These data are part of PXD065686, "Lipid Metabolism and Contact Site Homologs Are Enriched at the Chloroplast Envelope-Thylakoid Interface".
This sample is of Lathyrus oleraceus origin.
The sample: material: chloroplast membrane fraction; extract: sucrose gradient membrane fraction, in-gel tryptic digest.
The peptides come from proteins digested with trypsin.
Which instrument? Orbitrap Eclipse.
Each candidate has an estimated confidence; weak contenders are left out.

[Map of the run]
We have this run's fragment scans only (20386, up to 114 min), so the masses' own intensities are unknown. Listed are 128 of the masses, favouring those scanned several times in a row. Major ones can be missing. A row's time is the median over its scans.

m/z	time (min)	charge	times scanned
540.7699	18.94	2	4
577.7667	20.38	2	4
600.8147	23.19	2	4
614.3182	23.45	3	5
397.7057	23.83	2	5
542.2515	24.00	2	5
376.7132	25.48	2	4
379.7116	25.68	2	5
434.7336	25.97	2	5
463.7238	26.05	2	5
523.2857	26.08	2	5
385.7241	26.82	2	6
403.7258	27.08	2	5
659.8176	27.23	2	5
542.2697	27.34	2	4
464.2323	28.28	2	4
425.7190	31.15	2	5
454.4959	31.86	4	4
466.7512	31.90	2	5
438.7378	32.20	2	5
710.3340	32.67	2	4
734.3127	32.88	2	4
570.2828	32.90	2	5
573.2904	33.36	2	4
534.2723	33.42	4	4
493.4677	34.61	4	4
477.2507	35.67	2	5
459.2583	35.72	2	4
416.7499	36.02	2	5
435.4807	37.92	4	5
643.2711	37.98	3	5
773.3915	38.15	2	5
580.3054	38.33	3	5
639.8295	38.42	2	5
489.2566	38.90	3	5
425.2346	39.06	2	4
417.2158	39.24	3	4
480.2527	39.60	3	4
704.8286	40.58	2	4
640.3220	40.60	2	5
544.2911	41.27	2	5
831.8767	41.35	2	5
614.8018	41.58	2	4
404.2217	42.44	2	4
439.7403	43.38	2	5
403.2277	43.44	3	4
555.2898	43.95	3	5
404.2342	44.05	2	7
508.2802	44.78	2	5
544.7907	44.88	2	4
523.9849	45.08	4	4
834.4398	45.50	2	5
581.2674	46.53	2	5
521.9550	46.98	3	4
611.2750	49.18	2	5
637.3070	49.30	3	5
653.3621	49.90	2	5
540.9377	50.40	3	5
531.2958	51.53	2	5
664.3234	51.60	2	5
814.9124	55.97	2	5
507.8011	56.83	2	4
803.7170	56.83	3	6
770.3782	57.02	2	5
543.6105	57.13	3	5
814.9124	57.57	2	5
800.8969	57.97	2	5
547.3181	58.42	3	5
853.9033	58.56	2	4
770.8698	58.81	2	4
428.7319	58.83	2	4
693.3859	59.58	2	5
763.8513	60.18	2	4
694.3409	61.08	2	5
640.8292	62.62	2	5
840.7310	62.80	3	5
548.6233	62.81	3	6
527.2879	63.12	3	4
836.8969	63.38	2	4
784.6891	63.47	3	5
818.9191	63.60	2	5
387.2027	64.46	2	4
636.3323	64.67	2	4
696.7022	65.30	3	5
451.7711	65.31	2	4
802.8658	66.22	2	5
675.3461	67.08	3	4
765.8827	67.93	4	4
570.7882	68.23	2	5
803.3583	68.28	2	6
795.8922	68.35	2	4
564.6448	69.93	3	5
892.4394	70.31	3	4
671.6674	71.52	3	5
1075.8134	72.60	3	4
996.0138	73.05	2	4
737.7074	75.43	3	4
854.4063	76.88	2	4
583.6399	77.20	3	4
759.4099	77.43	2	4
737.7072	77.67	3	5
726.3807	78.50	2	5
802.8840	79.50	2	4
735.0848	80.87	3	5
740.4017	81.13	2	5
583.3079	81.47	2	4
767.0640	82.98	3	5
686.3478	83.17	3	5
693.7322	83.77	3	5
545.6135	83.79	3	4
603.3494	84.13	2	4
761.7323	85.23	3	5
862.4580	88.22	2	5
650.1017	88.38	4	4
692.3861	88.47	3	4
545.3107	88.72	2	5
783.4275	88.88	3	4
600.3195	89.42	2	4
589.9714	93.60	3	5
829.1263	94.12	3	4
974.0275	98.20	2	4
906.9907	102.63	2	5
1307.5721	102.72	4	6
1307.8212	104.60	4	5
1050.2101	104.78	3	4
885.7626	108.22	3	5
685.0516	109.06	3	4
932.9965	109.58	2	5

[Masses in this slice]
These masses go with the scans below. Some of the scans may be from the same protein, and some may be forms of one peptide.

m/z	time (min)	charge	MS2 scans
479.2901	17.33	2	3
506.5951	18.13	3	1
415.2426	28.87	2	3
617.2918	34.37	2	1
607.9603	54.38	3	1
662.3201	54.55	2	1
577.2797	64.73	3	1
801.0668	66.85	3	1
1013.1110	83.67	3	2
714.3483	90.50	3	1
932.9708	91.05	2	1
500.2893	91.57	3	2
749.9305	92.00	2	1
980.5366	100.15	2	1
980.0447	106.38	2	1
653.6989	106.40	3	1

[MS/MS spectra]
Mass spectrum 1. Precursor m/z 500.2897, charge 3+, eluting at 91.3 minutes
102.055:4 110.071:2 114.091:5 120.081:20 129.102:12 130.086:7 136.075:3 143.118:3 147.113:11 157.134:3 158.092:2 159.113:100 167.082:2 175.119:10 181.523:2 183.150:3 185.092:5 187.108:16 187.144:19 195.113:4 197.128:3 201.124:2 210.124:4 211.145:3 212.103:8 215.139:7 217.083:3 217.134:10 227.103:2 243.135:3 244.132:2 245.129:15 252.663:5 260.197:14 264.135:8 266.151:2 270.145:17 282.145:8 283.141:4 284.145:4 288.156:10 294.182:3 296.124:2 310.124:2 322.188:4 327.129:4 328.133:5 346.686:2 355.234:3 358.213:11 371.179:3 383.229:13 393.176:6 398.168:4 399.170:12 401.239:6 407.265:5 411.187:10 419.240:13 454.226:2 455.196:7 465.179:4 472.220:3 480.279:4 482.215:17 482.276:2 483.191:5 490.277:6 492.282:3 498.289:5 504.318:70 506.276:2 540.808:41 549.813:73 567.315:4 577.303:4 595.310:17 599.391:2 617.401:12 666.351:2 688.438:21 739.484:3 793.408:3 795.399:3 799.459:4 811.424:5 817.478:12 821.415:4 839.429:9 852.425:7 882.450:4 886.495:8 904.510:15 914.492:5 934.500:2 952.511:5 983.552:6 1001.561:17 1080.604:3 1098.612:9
Annotation:
m/z 102.055: imm(E)
m/z 120.081: imm(F)
m/z 129.102: y1-18
m/z 130.086: y1-17
m/z 147.113: y1
m/z 159.113: a2
m/z 167.082: int PS-18
m/z 183.150: int LP-28
m/z 185.092: int PS
m/z 187.108: b2
m/z 187.144: int TL-28
m/z 195.113: int PP
m/z 197.128: int TL-18
m/z 201.124: int VT
m/z 211.145: int LP
m/z 215.139: int TL
m/z 217.083: int SE
m/z 217.134: int PF-28
m/z 245.129: int PF
m/z 252.663: y4^2+
m/z 260.197: y2
m/z 264.135: int PPS-18
m/z 270.145: b3-18
m/z 282.145: int PPS
m/z 288.156: b3
m/z 358.213: int LPF
m/z 383.229: b4-18
m/z 401.239: b4
m/z 407.265: y3
m/z 411.187: int PPSE
m/z 480.279: b5-18
m/z 492.282: y9-18^2+
m/z 498.289: b5
m/z 504.318: y4
m/z 540.808: y10-18^2+
m/z 549.813: y10^2+
m/z 595.310: int PPSEAL
m/z 617.401: y5
m/z 688.438: y6
m/z 793.408: b8-18
m/z 811.424: b8
m/z 817.478: y7
m/z 882.450: b9
m/z 886.495: y8-18
m/z 904.510: y8
m/z 983.552: y9-18
m/z 1001.561: y9
m/z 1080.604: y10-18
m/z 1098.612: y10
Suggested sequence: SVTLPPSEALPFLK (0.99)
Protein: Tic21 (Q09S70)

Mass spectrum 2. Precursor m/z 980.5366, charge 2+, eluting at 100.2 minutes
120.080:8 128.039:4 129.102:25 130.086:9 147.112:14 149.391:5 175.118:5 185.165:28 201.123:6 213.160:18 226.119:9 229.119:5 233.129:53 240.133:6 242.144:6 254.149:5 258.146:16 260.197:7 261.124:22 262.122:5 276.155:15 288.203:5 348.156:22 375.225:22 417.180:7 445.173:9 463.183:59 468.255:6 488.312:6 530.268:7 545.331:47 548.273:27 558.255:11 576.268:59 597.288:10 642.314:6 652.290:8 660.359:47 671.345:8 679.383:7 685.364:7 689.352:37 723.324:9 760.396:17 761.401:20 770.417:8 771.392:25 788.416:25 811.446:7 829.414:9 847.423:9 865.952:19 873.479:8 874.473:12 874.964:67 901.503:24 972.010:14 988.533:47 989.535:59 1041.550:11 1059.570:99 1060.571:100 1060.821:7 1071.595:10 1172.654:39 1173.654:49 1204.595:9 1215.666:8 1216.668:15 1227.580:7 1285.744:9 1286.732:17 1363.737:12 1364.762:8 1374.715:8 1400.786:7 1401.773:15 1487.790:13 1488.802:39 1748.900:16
Annotation:
m/z 129.102: y1-18
m/z 130.086: y1-17
m/z 147.112: y1
m/z 185.165: a2
m/z 213.160: b2
m/z 258.146: y2-18
m/z 276.155: y2
m/z 348.156: int PYS
m/z 375.225: y3
m/z 463.183: int PYSD
m/z 488.312: y4
m/z 545.331: y5
m/z 576.268: int PYSDL
m/z 660.359: y6
m/z 689.352: int PYSDLI
m/z 770.417: b7-18
m/z 771.392: y7-17
m/z 788.416: b7
m/z 865.952: y16-17^2+
m/z 874.473: y16^2+
m/z 901.503: b8
m/z 972.010: precursor-17^2+
m/z 988.533: y9
m/z 1041.550: b10-18
m/z 1059.570: b10
m/z 1060.571: b10 isotope
m/z 1172.654: b11
m/z 1173.654: b11 isotope
m/z 1285.744: y12
m/z 1400.786: y13
m/z 1487.790: y14
Suggested sequence: IVPYSDLIASLQN(deam)GIVEK (0.99)
Protein: Inactive ATP-dependent zinc metalloprotease FTSHI 3 (KIW84_011624, A0A9D5BFE7)

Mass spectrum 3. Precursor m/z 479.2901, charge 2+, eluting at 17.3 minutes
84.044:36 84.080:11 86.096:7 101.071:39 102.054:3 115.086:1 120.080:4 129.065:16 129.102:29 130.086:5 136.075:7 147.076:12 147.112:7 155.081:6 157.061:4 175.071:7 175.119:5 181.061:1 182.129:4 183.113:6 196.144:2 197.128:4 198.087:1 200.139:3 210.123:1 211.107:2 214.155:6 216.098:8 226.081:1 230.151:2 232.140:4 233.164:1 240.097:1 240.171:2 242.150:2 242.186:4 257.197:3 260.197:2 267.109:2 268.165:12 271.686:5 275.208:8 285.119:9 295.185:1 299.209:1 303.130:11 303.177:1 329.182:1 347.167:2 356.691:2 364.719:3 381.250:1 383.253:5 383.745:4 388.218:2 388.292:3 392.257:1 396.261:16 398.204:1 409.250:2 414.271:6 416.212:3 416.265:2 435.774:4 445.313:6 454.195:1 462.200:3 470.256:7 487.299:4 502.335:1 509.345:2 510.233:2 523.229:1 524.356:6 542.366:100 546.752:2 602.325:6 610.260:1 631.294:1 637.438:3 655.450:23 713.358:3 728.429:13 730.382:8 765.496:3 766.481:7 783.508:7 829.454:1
Annotation:
m/z 84.044: imm(Q-17)
m/z 84.080: imm(K-17)
m/z 86.096: imm(L/I)
m/z 101.071: imm(Q)
m/z 129.102: y1-18
m/z 130.086: y1-17
m/z 147.076: a2
m/z 147.112: y1
m/z 155.081: int PG
m/z 157.061: b2-18
m/z 175.071: b2
m/z 198.087: int SQ-18
m/z 214.155: int QI-28
m/z 216.098: int SQ
m/z 242.150: int QI
m/z 242.186: int LK
m/z 257.197: y2-18
m/z 268.165: int IPG
m/z 271.686: y5^2+
m/z 275.208: y2
m/z 285.119: b3-18
m/z 299.209: int GLK
m/z 303.130: b3
m/z 329.182: int SQI
m/z 381.250: int IPGL
m/z 383.745: y7-17^2+
m/z 388.218: a4
m/z 388.292: y3
m/z 392.257: y7^2+
m/z 396.261: int PGLK
m/z 398.204: b4-18
m/z 416.212: b4
m/z 435.774: y8^2+
m/z 445.313: y4
m/z 542.366: y5
m/z 655.450: y6
m/z 766.481: y7-17
m/z 783.508: y7
Suggested sequence: SSQIPGLKK (0.99)
Protein: Inactive ATP-dependent zinc metalloprotease FTSHI 3 (KIW84_011624, A0A9D5BFE7)

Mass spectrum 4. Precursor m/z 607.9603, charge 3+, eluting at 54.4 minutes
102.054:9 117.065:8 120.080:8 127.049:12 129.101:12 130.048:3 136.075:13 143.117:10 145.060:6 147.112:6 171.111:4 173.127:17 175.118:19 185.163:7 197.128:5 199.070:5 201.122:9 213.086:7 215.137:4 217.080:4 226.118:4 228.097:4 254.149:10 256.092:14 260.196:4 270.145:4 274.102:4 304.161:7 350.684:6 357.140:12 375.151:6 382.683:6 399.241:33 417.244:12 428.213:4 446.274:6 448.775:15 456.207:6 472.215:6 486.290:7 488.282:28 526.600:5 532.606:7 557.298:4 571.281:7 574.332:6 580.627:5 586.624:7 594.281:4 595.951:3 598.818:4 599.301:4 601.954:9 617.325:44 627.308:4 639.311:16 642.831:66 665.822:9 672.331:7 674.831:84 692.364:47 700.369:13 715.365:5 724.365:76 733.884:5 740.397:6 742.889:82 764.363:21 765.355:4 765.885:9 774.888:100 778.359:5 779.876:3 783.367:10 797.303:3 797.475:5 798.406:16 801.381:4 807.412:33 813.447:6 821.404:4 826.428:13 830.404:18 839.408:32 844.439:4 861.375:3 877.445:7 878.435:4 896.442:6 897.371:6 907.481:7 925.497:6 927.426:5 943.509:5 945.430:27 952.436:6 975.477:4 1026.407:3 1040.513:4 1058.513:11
Annotation:
m/z 102.054: imm(E)
m/z 117.065: a2
m/z 127.049: b2-18
m/z 143.117: int VA-28
m/z 145.060: b2
m/z 171.111: int VA
m/z 173.127: int TV-28
m/z 175.118: y1
m/z 199.070: int SE-18
m/z 201.122: int TV
m/z 217.080: int SE
m/z 256.092: b3-18
m/z 274.102: b3
m/z 304.161: y2
m/z 350.684: y6-64^2+
m/z 357.140: b4-18
m/z 375.151: b4
m/z 382.683: y6^2+
m/z 417.244: y3
m/z 456.207: b5-18
m/z 472.215: int ARED
m/z 488.282: y4
m/z 586.624: precursor-64^3+
m/z 601.954: precursor-18^3+
m/z 617.325: y5
m/z 639.311: y10^2+
m/z 642.831: y11-64^2+
m/z 665.822: y11-18^2+
m/z 674.831: y11^2+
m/z 692.364: y12-64^2+
m/z 715.365: y12-18^2+
m/z 724.365: y12^2+
m/z 742.889: y13-64^2+
m/z 764.363: y6
m/z 765.885: y13-18^2+
m/z 774.888: y13^2+
m/z 807.412: y14-64^2+
m/z 813.447: y7-64
m/z 830.404: b8
m/z 839.408: y14^2+
m/z 877.445: y7
m/z 927.426: b9-18
m/z 945.430: b9
m/z 1058.513: b10
Suggested sequence: GSETVAREDIM(ox)EAIER (0.99)
Protein: Inactive ATP-dependent zinc metalloprotease FTSHI 3 (KIW84_011624, A0A9D5BFE7)

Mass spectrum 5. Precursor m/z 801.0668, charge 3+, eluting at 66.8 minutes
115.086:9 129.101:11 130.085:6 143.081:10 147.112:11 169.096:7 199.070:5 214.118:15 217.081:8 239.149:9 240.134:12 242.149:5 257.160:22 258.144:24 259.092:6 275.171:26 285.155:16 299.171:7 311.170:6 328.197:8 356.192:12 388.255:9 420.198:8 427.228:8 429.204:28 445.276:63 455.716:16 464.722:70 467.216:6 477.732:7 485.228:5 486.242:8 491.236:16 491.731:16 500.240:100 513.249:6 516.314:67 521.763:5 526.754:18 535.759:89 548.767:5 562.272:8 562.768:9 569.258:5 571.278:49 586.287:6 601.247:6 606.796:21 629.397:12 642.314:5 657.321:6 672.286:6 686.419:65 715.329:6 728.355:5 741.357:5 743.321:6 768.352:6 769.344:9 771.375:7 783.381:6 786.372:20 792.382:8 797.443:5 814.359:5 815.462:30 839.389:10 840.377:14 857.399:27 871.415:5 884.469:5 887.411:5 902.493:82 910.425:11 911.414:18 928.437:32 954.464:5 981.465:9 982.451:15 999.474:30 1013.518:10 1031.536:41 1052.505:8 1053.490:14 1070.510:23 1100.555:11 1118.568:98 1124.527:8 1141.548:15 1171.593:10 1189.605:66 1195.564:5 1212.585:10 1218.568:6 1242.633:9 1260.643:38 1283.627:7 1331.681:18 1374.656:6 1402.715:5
Annotation:
m/z 115.086: int AA-28
m/z 129.101: y1-18
m/z 130.085: y1-17
m/z 143.081: int AA
m/z 147.112: y1
m/z 199.070: int SE-18
m/z 214.118: int AAA
m/z 217.081: int SE
m/z 239.149: b2-18
m/z 240.134: b2-17
m/z 242.149: int IQ
m/z 257.160: b2
m/z 258.144: y2-17
m/z 259.092: int EE
m/z 275.171: y2
m/z 285.155: int AAAA
m/z 299.171: int GIQ
m/z 311.170: b3-17
m/z 328.197: b3
m/z 388.255: y3
m/z 420.198: b8-18^2+
m/z 429.204: b8^2+
m/z 445.276: y4
m/z 455.716: b9-18^2+
m/z 464.722: b9^2+
m/z 491.236: b10-18^2+
m/z 491.731: b10-17^2+
m/z 500.240: b10^2+
m/z 516.314: y5
m/z 526.754: b11-18^2+
m/z 535.759: b11^2+
m/z 562.272: b12-18^2+
m/z 562.768: b12-17^2+
m/z 569.258: b5-17
m/z 571.278: b12^2+
m/z 586.287: b5
m/z 606.796: b13^2+
m/z 629.397: y6
m/z 642.314: b14^2+
m/z 686.419: y7
m/z 715.329: b6
m/z 768.352: b7-18
m/z 815.462: y8
m/z 839.389: b8-18
m/z 840.377: b8-17
m/z 857.399: b8
m/z 902.493: y9
m/z 910.425: b9-18
m/z 911.414: b9-17
m/z 928.437: b9
m/z 981.465: b10-18
m/z 982.451: b10-17
m/z 999.474: b10
m/z 1013.518: y10-18
m/z 1031.536: y10
m/z 1052.505: b11-18
m/z 1053.490: b11-17
m/z 1070.510: b11
m/z 1100.555: y11-18
m/z 1118.568: y11
m/z 1124.527: b12-17
m/z 1141.548: b12
m/z 1171.593: y12-18
m/z 1189.605: y12
m/z 1195.564: b13-17
m/z 1212.585: b13
m/z 1242.633: y13-18
m/z 1260.643: y13
m/z 1283.627: b14
m/z 1331.681: y14
m/z 1402.715: y15
Suggested sequence: QKAEEEAAAAAAAASESEGIAGIQK (0.99)
Protein: Calnexin homolog (KIW84_051818, A0A9D4WNC7)

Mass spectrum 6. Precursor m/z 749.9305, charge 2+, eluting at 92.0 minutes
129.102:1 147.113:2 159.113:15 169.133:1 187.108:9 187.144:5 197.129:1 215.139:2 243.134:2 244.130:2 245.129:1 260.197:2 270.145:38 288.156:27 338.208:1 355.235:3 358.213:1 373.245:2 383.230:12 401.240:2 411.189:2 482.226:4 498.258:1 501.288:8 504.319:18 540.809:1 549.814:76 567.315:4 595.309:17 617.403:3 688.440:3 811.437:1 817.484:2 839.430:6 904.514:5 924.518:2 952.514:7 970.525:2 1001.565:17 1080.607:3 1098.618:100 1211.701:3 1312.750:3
Same neutral mass as scan 1, in a different charge state. Shared peaks include scan 1's y4, y5, y6, y7, y8, y9, y10 and y10^2+.
Annotation:
m/z 129.102: y1-18
m/z 147.113: y1
m/z 159.113: a2
m/z 187.108: b2
m/z 187.144: int TL-28
m/z 197.129: int TL-18
m/z 215.139: int TL
m/z 245.129: int PF
m/z 260.197: y2
m/z 270.145: b3-18
m/z 288.156: b3
m/z 358.213: int LPF
m/z 373.245: a4
m/z 383.230: b4-18
m/z 401.240: b4
m/z 411.189: int PPSE
m/z 482.226: int PPSEA
m/z 498.258: int PSEAL
m/z 501.288: y9^2+
m/z 504.319: y4
m/z 540.809: y10-18^2+
m/z 549.814: y10^2+
m/z 595.309: int PPSEAL
m/z 617.403: y5
m/z 688.440: y6
m/z 817.484: y7
m/z 904.514: y8
m/z 1001.565: y9
m/z 1080.607: y10-18
m/z 1098.618: y10
m/z 1211.701: y11
m/z 1312.750: y12
Suggested sequence: SVTLPPSEALPFLK (0.99)
Protein: Tic21 (Q09S70)

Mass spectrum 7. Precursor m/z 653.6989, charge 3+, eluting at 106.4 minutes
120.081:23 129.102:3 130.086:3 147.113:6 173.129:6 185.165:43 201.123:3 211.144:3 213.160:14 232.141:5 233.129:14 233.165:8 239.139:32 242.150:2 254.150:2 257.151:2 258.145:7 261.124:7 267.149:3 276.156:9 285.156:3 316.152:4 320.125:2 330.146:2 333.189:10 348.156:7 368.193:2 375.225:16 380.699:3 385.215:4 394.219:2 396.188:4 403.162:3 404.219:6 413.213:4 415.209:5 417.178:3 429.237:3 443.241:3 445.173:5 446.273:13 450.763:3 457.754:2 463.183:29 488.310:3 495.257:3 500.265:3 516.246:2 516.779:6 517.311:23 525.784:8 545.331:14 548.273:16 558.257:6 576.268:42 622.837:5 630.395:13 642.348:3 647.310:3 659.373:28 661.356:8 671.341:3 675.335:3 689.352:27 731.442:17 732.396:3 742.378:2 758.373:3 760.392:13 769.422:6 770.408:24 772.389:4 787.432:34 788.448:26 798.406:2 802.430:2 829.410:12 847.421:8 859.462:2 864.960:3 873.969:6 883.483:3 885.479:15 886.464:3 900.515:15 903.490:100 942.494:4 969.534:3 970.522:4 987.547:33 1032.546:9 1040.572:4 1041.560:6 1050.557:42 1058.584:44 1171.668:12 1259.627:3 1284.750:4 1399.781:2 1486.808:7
Compared with scan 2, this peptide measures about 0.98 Da lighter. Shared peaks include that scan's b2, y1, y2, y3, y4 and y5. Shifted by that mass: that scan's y6 to 659.373, y9 to 987.547, y12 to 1284.750, y13 to 1399.781, y14 to 1486.808.
Annotation:
m/z 129.102: y1-18
m/z 130.086: y1-17
m/z 147.113: y1
m/z 185.165: a2
m/z 213.160: b2
m/z 258.145: y2-18
m/z 276.156: y2
m/z 285.156: int NGI
m/z 316.152: int SDL
m/z 330.146: int PYS-18
m/z 348.156: int PYS
m/z 375.225: y3
m/z 385.215: y7-18^2+
m/z 394.219: y7^2+
m/z 413.213: int LQNG
m/z 429.237: int SDLI
m/z 450.763: y8^2+
m/z 463.183: int PYSD
m/z 488.310: y4
m/z 545.331: y5
m/z 576.268: int PYSDL
m/z 642.348: y6-17
m/z 659.373: y6
m/z 675.335: b6
m/z 689.352: int PYSDLI
m/z 769.422: y7-18
m/z 770.408: b7-18
m/z 787.432: y7
m/z 864.960: y16-18^2+
m/z 873.969: y16^2+
m/z 900.515: y8
m/z 969.534: y9-18
m/z 970.522: y9-17
m/z 987.547: y9
m/z 1040.572: y10-18
m/z 1041.560: b10-18
m/z 1058.584: y10
m/z 1171.668: y11
m/z 1284.750: y12
m/z 1399.781: y13
m/z 1486.808: y14
Suggested sequence: IVPYSDLIASLQNGIVEK (0.99)
Protein: Inactive ATP-dependent zinc metalloprotease FTSHI 3 (KIW84_011624, A0A9D5BFE7)

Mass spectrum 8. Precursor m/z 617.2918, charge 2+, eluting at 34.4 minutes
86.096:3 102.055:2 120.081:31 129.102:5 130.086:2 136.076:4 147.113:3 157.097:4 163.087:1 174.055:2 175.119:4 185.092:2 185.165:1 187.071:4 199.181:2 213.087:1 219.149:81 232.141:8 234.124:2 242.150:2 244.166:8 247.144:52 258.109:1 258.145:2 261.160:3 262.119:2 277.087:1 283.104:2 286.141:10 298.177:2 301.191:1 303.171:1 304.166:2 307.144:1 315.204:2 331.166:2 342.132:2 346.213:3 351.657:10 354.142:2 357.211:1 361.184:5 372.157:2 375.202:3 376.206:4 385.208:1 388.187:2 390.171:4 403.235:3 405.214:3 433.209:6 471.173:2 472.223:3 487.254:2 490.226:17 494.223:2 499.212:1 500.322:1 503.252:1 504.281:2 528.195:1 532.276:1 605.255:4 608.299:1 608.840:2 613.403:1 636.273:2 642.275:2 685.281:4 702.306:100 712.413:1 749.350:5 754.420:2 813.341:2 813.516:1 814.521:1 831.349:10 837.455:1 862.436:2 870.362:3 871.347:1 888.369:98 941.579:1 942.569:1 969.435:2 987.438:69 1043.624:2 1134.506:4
Annotation:
m/z 102.055: imm(E)
m/z 120.081: imm(F)
m/z 129.102: int VG-28
m/z 157.097: int VG
m/z 175.119: y1
m/z 185.092: int PD-28
m/z 187.071: int GE
m/z 213.087: int PD
m/z 219.149: a2
m/z 232.141: y2
m/z 247.144: b2
m/z 286.141: int VGE
m/z 304.166: int FVG
m/z 342.132: int EPD
m/z 346.213: b3
m/z 351.657: y6^2+
m/z 361.184: y3
m/z 403.235: b4
m/z 433.209: int FVGE
m/z 471.173: int EPDE
m/z 490.226: y4
m/z 494.223: y9^2+
m/z 504.281: a5
m/z 528.195: int PDEEG
m/z 532.276: b5
m/z 605.255: y5
m/z 685.281: y6-17
m/z 702.306: y6
m/z 813.341: y7-18
m/z 831.349: y7
m/z 870.362: y8-18
m/z 871.347: y8-17
m/z 888.369: y8
m/z 969.435: y9-18
m/z 987.438: y9
m/z 1134.506: y10
Suggested sequence: VFVGEPDEEGR (0.99)
Protein: Inactive ATP-dependent zinc metalloprotease FTSHI 3 (KIW84_011624, A0A9D5BFE7)

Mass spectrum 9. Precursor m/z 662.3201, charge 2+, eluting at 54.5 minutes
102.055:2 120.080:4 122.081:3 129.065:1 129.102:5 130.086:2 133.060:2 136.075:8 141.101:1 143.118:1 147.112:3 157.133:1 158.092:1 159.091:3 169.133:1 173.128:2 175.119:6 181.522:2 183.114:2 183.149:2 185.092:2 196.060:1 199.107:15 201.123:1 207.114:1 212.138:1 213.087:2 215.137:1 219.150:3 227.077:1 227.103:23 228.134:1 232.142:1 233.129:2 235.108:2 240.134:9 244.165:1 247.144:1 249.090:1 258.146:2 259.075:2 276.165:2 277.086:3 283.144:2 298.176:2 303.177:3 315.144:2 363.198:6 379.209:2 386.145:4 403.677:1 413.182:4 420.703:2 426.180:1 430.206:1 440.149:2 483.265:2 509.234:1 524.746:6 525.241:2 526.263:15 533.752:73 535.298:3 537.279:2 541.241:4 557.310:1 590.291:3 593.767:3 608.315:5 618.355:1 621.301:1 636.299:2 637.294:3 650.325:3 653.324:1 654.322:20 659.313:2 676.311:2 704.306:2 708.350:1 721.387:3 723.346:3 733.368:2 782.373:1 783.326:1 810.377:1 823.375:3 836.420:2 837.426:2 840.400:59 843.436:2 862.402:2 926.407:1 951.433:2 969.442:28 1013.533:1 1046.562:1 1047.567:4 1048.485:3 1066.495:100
Annotation:
m/z 102.055: imm(E)
m/z 136.075: imm(Y)
m/z 158.092: y1-17
m/z 159.091: imm(W)
m/z 173.128: int SI-28
m/z 175.119: y1
m/z 183.114: int SI-18
m/z 199.107: int PE-28
m/z 201.123: int SI
m/z 227.103: int PE
m/z 240.134: b3-18
m/z 258.146: b3
m/z 276.165: y2
m/z 298.176: int SIP
m/z 315.144: int WQ
m/z 363.198: y3
m/z 413.182: int PEW
m/z 420.703: y6^2+
m/z 509.234: y4-17
m/z 524.746: y8-18^2+
m/z 525.241: y8-17^2+
m/z 526.263: y4
m/z 533.752: y8^2+
m/z 541.241: int PEWQ
m/z 590.291: y9^2+
m/z 637.294: y5-17
m/z 654.322: y5
m/z 704.306: int PEWQY
m/z 823.375: y6-17
m/z 840.400: y6
m/z 951.433: y7-18
m/z 969.442: y7
m/z 1048.485: b9
m/z 1066.495: y8
Suggested sequence: GSIPEWQYSTR (0.99)
Protein: Inactive ATP-dependent zinc metalloprotease FTSHI 3 (KIW84_011624, A0A9D5BFE7)

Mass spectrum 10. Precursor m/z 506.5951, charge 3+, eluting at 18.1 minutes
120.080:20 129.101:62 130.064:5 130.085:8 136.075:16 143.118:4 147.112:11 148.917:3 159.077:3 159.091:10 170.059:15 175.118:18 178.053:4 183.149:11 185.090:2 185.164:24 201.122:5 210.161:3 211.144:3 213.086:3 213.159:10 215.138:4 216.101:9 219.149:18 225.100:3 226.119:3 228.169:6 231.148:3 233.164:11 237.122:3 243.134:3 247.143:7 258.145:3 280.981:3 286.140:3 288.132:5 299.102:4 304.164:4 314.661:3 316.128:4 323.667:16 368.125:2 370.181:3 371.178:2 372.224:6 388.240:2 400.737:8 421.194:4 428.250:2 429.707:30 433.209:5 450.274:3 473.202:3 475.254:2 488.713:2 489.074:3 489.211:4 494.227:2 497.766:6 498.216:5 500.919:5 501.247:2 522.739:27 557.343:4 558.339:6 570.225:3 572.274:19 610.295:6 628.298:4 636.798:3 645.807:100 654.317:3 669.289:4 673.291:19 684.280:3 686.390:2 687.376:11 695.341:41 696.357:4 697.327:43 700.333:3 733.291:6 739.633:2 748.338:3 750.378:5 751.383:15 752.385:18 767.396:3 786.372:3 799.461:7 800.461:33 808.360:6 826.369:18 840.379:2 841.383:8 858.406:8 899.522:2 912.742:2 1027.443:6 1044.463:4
Annotation:
m/z 120.080: imm(F)
m/z 175.118: y1
m/z 210.161: b2-18
m/z 211.144: b2-17
m/z 228.169: b2
m/z 286.140: int VGE
m/z 304.164: int FVG
m/z 314.661: y5-18^2+
m/z 323.667: y5^2+
m/z 388.240: y3
m/z 421.194: y7-17^2+
m/z 429.707: y7^2+
m/z 433.209: int FVGE
m/z 494.227: y8^2+
m/z 500.919: precursor-17^3+
m/z 501.247: b9^2+
m/z 522.739: y9^2+
m/z 572.274: y10^2+
m/z 636.798: y11-18^2+
m/z 645.807: y11^2+
m/z 695.341: y12^2+
m/z 841.383: y7-17
m/z 858.406: y7
m/z 1027.443: y9-17
m/z 1044.463: y9
Suggested sequence: KVFVGEPDEEGRR (0.99)
Protein: Inactive ATP-dependent zinc metalloprotease FTSHI 3 (KIW84_011624, A0A9D5BFE7)

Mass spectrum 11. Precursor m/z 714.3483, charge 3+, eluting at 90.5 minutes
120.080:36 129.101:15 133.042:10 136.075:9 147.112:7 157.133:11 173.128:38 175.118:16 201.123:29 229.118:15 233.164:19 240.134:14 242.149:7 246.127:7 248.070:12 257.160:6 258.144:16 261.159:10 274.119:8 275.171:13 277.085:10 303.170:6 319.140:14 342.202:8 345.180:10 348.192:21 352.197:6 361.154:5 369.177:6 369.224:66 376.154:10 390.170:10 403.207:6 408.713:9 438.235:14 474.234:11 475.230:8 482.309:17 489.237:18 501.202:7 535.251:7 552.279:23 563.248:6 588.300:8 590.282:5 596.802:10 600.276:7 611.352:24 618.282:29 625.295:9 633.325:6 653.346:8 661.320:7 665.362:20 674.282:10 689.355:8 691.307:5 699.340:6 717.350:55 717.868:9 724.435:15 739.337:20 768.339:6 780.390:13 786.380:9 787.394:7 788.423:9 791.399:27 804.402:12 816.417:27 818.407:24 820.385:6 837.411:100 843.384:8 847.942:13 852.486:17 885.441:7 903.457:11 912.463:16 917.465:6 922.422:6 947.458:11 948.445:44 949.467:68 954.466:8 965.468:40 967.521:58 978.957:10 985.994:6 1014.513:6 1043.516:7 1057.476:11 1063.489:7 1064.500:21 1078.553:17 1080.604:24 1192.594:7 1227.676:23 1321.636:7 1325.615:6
Annotation:
m/z 129.101: y1-18
m/z 133.042: imm(C(cam))
m/z 136.075: imm(Y)
m/z 147.112: y1
m/z 201.123: a2
m/z 229.118: b2
m/z 257.160: y2-18
m/z 258.144: y2-17
m/z 275.171: y2
m/z 342.202: b3
m/z 361.154: int SC(cam)L
m/z 376.154: int M(ox)EV
m/z 390.170: int ELM(ox)
m/z 438.235: y3
m/z 474.234: y8-18^2+
m/z 489.237: b4
m/z 535.251: y4-17
m/z 552.279: y4
m/z 590.282: a5
m/z 600.276: b5-18
m/z 618.282: b5
m/z 665.362: y5
m/z 689.355: a6
m/z 699.340: b6-18
m/z 717.350: b6
m/z 780.390: y6
m/z 788.423: a7
m/z 816.417: b7
m/z 820.385: y7-17
m/z 837.411: y7
m/z 885.441: b8-18
m/z 903.457: b8
m/z 947.458: y8-18
m/z 948.445: y8-17
m/z 965.468: y8
m/z 1063.489: b9
m/z 1078.553: y9
m/z 1325.615: y11
Suggested sequence: VELM(ox)EVVSC(cam)LQGDINYQK (0.99)
Protein: Inactive ATP-dependent zinc metalloprotease FTSHI 3 (KIW84_011624, A0A9D5BFE7)

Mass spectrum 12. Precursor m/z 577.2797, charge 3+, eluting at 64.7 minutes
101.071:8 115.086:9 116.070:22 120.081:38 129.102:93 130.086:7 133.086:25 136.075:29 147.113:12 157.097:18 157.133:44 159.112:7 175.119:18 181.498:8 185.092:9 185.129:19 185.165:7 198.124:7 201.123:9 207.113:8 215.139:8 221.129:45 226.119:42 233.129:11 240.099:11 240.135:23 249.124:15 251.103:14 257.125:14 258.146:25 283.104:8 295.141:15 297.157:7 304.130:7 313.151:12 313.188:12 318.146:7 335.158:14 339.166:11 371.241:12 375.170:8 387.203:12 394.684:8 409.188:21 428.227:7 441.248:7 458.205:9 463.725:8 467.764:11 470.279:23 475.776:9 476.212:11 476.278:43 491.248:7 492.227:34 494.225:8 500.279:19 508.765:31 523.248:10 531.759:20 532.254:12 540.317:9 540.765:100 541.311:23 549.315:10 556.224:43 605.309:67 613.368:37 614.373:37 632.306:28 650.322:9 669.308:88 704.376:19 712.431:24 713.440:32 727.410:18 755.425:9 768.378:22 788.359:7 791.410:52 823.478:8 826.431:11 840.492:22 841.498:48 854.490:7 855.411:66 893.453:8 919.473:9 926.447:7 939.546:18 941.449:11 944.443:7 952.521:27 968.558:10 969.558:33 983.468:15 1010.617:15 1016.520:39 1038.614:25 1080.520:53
Annotation:
m/z 101.071: imm(Q)
m/z 120.081: imm(F)
m/z 129.102: a2
m/z 157.097: b2
m/z 175.119: y1
m/z 240.135: b3-18
m/z 258.146: b3
m/z 295.141: int PQS-18
m/z 297.157: int APQ
m/z 313.151: int PQS
m/z 335.158: y5^2+
m/z 387.203: b4-18
m/z 409.188: y3
m/z 492.227: y4-64
m/z 508.765: y9-64^2+
m/z 531.759: y9-18^2+
m/z 532.254: y9-17^2+
m/z 540.765: y9^2+
m/z 556.224: y4
m/z 605.309: y5-64
m/z 632.306: b7-18
m/z 650.322: b7
m/z 669.308: y5
m/z 704.376: y6-64
m/z 768.378: y6
m/z 791.410: y7-64
m/z 855.411: y7
m/z 919.473: y8-64
m/z 944.443: b10-18
m/z 983.468: y8
m/z 1016.520: y9-64
m/z 1080.520: y9
Suggested sequence: GVTFSSAPQSVLM(ox)SM(ox)R (0.99)
Protein: Inactive ATP-dependent zinc metalloprotease FTSHI 3 (KIW84_011624, A0A9D5BFE7)

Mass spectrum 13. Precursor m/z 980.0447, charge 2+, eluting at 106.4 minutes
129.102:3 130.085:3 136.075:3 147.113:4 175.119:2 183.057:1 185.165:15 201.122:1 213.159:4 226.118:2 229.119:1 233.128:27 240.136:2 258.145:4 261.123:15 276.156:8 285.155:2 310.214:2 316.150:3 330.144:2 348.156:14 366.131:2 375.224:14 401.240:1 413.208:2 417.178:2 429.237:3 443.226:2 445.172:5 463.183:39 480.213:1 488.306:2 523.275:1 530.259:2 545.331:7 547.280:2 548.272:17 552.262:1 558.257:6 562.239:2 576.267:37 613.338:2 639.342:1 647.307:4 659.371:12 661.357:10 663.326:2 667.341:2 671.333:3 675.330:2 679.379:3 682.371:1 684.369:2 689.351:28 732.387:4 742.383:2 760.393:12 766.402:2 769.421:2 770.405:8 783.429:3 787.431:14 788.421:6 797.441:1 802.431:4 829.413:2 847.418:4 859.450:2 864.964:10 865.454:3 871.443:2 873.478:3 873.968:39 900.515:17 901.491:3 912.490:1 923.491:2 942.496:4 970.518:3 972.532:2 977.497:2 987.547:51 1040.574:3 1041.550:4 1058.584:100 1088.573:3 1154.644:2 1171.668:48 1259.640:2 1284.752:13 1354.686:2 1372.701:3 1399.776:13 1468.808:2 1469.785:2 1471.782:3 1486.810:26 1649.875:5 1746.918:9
The same neutral mass as scan 7, in a different charge state and at about the same time. Recurring here: that scan's y8, y9, y10, y11, y12, y13, y14 and y16^2+.
Annotation:
m/z 129.102: y1-18
m/z 130.085: y1-17
m/z 136.075: imm(Y)
m/z 147.113: y1
m/z 185.165: a2
m/z 201.122: int SL
m/z 213.159: b2
m/z 229.119: int DL
m/z 233.128: int PY-28
m/z 258.145: y2-18
m/z 261.123: int PY
m/z 276.156: y2
m/z 285.155: int NGI
m/z 310.214: b3
m/z 316.150: int SDL
m/z 330.144: int PYS-18
m/z 348.156: int PYS
m/z 366.131: int YSD
m/z 375.224: y3
m/z 429.237: int SDLI
m/z 443.226: int SLQN
m/z 463.183: int PYSD
m/z 488.306: y4
m/z 545.331: y5
m/z 576.267: int PYSDL
m/z 659.371: y6
m/z 675.330: b6
m/z 689.351: int PYSDLI
m/z 769.421: y7-18
m/z 770.405: b7-18
m/z 787.431: y7
m/z 788.421: b7
m/z 864.964: y16-18^2+
m/z 865.454: y16-17^2+
m/z 873.968: y16^2+
m/z 900.515: y8
m/z 923.491: y17^2+
m/z 970.518: y9-17
m/z 972.532: b9
m/z 987.547: y9
m/z 1040.574: y10-18
m/z 1041.550: b10-18
m/z 1058.584: y10
m/z 1154.644: b11-18
m/z 1171.668: y11
m/z 1284.752: y12
m/z 1399.776: y13
m/z 1468.808: y14-18
m/z 1469.785: y14-17
m/z 1471.782: b14
m/z 1486.810: y14
m/z 1649.875: y15
m/z 1746.918: y16
Suggested sequence: IVPYSDLIASLQNGIVEK (0.99)
Protein: Inactive ATP-dependent zinc metalloprotease FTSHI 3 (KIW84_011624, A0A9D5BFE7)

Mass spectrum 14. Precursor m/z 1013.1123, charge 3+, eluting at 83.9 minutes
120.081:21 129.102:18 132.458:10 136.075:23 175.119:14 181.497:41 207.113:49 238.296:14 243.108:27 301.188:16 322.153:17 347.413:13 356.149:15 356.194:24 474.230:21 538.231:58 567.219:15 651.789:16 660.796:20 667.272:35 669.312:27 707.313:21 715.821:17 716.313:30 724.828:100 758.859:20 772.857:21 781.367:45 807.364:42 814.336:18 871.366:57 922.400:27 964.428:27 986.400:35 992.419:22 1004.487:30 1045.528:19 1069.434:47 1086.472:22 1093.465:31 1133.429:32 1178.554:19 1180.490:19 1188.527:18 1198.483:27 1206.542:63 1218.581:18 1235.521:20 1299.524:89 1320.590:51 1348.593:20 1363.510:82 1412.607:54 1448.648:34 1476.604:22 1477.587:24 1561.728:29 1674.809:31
Annotation:
m/z 120.081: imm(F)
m/z 175.119: y1
m/z 207.113: a2
m/z 243.108: int NQ
m/z 322.153: y2
m/z 356.194: int LNQ
m/z 474.230: y4-64
m/z 538.231: y4
m/z 567.219: y9^2+
m/z 651.789: b11-18^2+
m/z 660.796: b11^2+
m/z 667.272: y5
m/z 715.821: b12-18^2+
m/z 716.313: b12-17^2+
m/z 724.828: b12^2+
m/z 772.857: b13-17^2+
m/z 781.367: b13^2+
m/z 807.364: y7-64
m/z 814.336: y6
m/z 871.366: y7
m/z 964.428: y16-17^2+
m/z 986.400: y8
m/z 992.419: b8
m/z 1069.434: y9-64
m/z 1093.465: b9
m/z 1133.429: y9
m/z 1178.554: a10
m/z 1188.527: b10-18
m/z 1206.542: b10
m/z 1299.524: y11-64
m/z 1320.590: b11
m/z 1363.510: y11
m/z 1412.607: y12-64
m/z 1448.648: b12
m/z 1476.604: y12
m/z 1561.728: b13
m/z 1674.809: b14
Suggested sequence: SFNDERDQTLNQLLTEM(ox)DGFESEM(ox)R (0.99)
Protein: Inactive ATP-dependent zinc metalloprotease FTSHI 3 (KIW84_011624, A0A9D5BFE7)

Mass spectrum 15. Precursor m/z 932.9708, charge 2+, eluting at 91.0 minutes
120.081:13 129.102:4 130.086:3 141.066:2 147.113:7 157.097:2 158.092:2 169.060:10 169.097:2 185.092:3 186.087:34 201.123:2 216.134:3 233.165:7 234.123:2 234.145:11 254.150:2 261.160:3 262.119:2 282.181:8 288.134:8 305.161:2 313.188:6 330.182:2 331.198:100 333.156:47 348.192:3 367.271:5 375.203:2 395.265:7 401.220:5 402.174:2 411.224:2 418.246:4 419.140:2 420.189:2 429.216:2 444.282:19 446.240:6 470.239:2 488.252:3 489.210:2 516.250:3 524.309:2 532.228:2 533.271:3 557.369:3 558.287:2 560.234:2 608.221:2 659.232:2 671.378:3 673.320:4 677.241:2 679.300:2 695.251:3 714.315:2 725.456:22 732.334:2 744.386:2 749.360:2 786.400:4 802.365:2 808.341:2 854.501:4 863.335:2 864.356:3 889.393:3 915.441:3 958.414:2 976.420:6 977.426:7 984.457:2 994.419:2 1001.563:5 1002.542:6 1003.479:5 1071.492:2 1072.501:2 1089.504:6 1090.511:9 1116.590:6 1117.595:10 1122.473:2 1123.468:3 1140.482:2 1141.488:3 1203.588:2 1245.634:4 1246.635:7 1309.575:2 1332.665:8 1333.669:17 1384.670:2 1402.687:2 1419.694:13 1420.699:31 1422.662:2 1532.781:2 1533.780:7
Annotation:
m/z 120.081: imm(F)
m/z 129.102: y1-18
m/z 130.086: y1-17
m/z 147.113: y1
m/z 157.097: int PS-28
m/z 158.092: a2
m/z 169.060: b2-17
m/z 169.097: int PA
m/z 185.092: int PS
m/z 186.087: b2
m/z 201.123: int LS
m/z 216.134: y2-18
m/z 233.165: int FL-28
m/z 234.123: int NF-28
m/z 234.145: y2
m/z 261.160: int FL
m/z 262.119: int NF
m/z 282.181: int PAL
m/z 305.161: a3
m/z 313.188: y3-18
m/z 330.182: int FLS-18
m/z 331.198: y3
m/z 333.156: b3
m/z 348.192: int FLS
m/z 375.203: int NFL
m/z 395.265: int PALI
m/z 411.224: int EPAL
m/z 418.246: a4
m/z 419.140: int SSED
m/z 429.216: b4-17
m/z 444.282: y4
m/z 446.240: b4
m/z 516.250: b5-17
m/z 533.271: b5
m/z 557.369: y5
m/z 725.456: y7
m/z 854.501: y8
m/z 994.419: b9-17
m/z 1001.563: y9
m/z 1116.590: y10
m/z 1122.473: b10-18
m/z 1123.468: b10-17
m/z 1140.482: b10
m/z 1245.634: y11
m/z 1332.665: y12
m/z 1419.694: y13
m/z 1532.781: y14
Suggested sequence: ANFLSSEDFEPALIPSK (0.99)
Protein: Calnexin homolog (KIW84_051818, A0A9D4WNC7)

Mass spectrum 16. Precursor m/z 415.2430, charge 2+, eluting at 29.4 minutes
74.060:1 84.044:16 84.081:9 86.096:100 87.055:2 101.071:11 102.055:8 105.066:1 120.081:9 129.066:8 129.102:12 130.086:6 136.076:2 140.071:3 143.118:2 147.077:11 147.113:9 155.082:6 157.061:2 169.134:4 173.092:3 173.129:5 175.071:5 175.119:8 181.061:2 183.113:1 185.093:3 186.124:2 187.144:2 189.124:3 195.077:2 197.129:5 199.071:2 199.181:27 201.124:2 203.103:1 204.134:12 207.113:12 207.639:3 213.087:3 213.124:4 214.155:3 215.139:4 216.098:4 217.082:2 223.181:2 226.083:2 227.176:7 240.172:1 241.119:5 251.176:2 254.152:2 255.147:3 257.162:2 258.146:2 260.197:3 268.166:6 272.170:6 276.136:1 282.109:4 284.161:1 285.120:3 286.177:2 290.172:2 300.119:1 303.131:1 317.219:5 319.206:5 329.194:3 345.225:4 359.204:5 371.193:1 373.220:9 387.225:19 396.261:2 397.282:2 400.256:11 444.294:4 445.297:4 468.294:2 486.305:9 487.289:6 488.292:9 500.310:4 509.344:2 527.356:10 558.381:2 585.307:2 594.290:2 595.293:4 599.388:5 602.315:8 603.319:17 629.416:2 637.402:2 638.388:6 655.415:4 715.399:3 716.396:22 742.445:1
Relative to scan 3, this peptide measures about 128.09 Da lighter. Shared peaks include that scan's b2, b3 and y1. Moved by the same mass, divided by the ion's charge: that scan's y3 to 260.197 (y2 here), y4 to 317.219 (y3 here), y5^2+ to 207.639 (y4^2+ here), y6 to 527.356 (y5 here), y7 to 655.415 (y6 here).
Annotation:
m/z 84.044: imm(Q-17)
m/z 84.081: imm(K-17)
m/z 86.096: imm(L/I)
m/z 101.071: imm(Q)
m/z 129.102: y1-18
m/z 130.086: y1-17
m/z 147.077: a2
m/z 147.113: y1
m/z 157.061: b2-18
m/z 175.071: b2
m/z 207.639: y4^2+
m/z 260.197: y2
m/z 268.166: int IPG
m/z 285.120: b3-18
m/z 303.131: b3
m/z 317.219: y3
m/z 396.261: y4-18
m/z 527.356: y5
m/z 638.388: y6-17
m/z 655.415: y6
m/z 742.445: y7
Suggested sequence: SSQIPGLK (0.99)
Protein: Inactive ATP-dependent zinc metalloprotease FTSHI 3 (KIW84_011624, A0A9D5BFE7)
Probably co-isolated: ILDSPVGK, 2+, precursor 414.74. Ions: y2 204.134, b2 227.176, y4 400.256, y5 487.289, y6 602.315, y7 715.399

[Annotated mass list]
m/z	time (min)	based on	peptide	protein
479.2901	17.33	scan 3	SSQIPGLKK	Inactive ATP-dependent zinc metalloprotease FTSHI 3 (A0A9D5BFE7)
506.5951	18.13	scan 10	KVFVGEPDEEGRR	Inactive ATP-dependent zinc metalloprotease FTSHI 3 (A0A9D5BFE7)
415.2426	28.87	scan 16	SSQIPGLK	Inactive ATP-dependent zinc metalloprotease FTSHI 3 (A0A9D5BFE7)
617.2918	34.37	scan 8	VFVGEPDEEGR	Inactive ATP-dependent zinc metalloprotease FTSHI 3 (A0A9D5BFE7)
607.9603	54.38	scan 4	GSETVAREDIM(ox)EAIER	Inactive ATP-dependent zinc metalloprotease FTSHI 3 (A0A9D5BFE7)
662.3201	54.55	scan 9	GSIPEWQYSTR	Inactive ATP-dependent zinc metalloprotease FTSHI 3 (A0A9D5BFE7)
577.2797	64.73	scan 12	GVTFSSAPQSVLM(ox)SM(ox)R	Inactive ATP-dependent zinc metalloprotease FTSHI 3 (A0A9D5BFE7)
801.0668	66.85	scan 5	QKAEEEAAAAAAAASESEGIAGIQK	Calnexin homolog (A0A9D4WNC7)
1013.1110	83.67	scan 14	SFNDERDQTLNQLLTEM(ox)DGFESEM(ox)R	Inactive ATP-dependent zinc metalloprotease FTSHI 3 (A0A9D5BFE7)
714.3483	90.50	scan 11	VELM(ox)EVVSC(cam)LQGDINYQK	Inactive ATP-dependent zinc metalloprotease FTSHI 3 (A0A9D5BFE7)
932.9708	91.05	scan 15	ANFLSSEDFEPALIPSK	Calnexin homolog (A0A9D4WNC7)
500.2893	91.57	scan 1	SVTLPPSEALPFLK	Tic21 (Q09S70)
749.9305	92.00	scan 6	SVTLPPSEALPFLK	Tic21 (Q09S70)
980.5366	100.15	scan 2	IVPYSDLIASLQN(deam)GIVEK	Inactive ATP-dependent zinc metalloprotease FTSHI 3 (A0A9D5BFE7)
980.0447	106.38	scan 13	IVPYSDLIASLQNGIVEK	Inactive ATP-dependent zinc metalloprotease FTSHI 3 (A0A9D5BFE7)
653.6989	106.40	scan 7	IVPYSDLIASLQNGIVEK	Inactive ATP-dependent zinc metalloprotease FTSHI 3 (A0A9D5BFE7)

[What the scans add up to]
- Scans 2, 3, 4, 7, 8, 9, 10, 11, 12, 13, 14 and 16: 10 peptides of Inactive ATP-dependent zinc metalloprotease FTSHI 3 (KIW84_011624, A0A9D5BFE7). These scans cover residues 180-197, 251-259, 268-278, 295-310, 364-381, 465-489, 515-527 and 577-592 of its 643 residues.
- Scans 5 and 15: 2 peptides of Calnexin homolog (KIW84_051818, A0A9D4WNC7). These scans cover residues 215-231 and 422-446 of its 552 residues.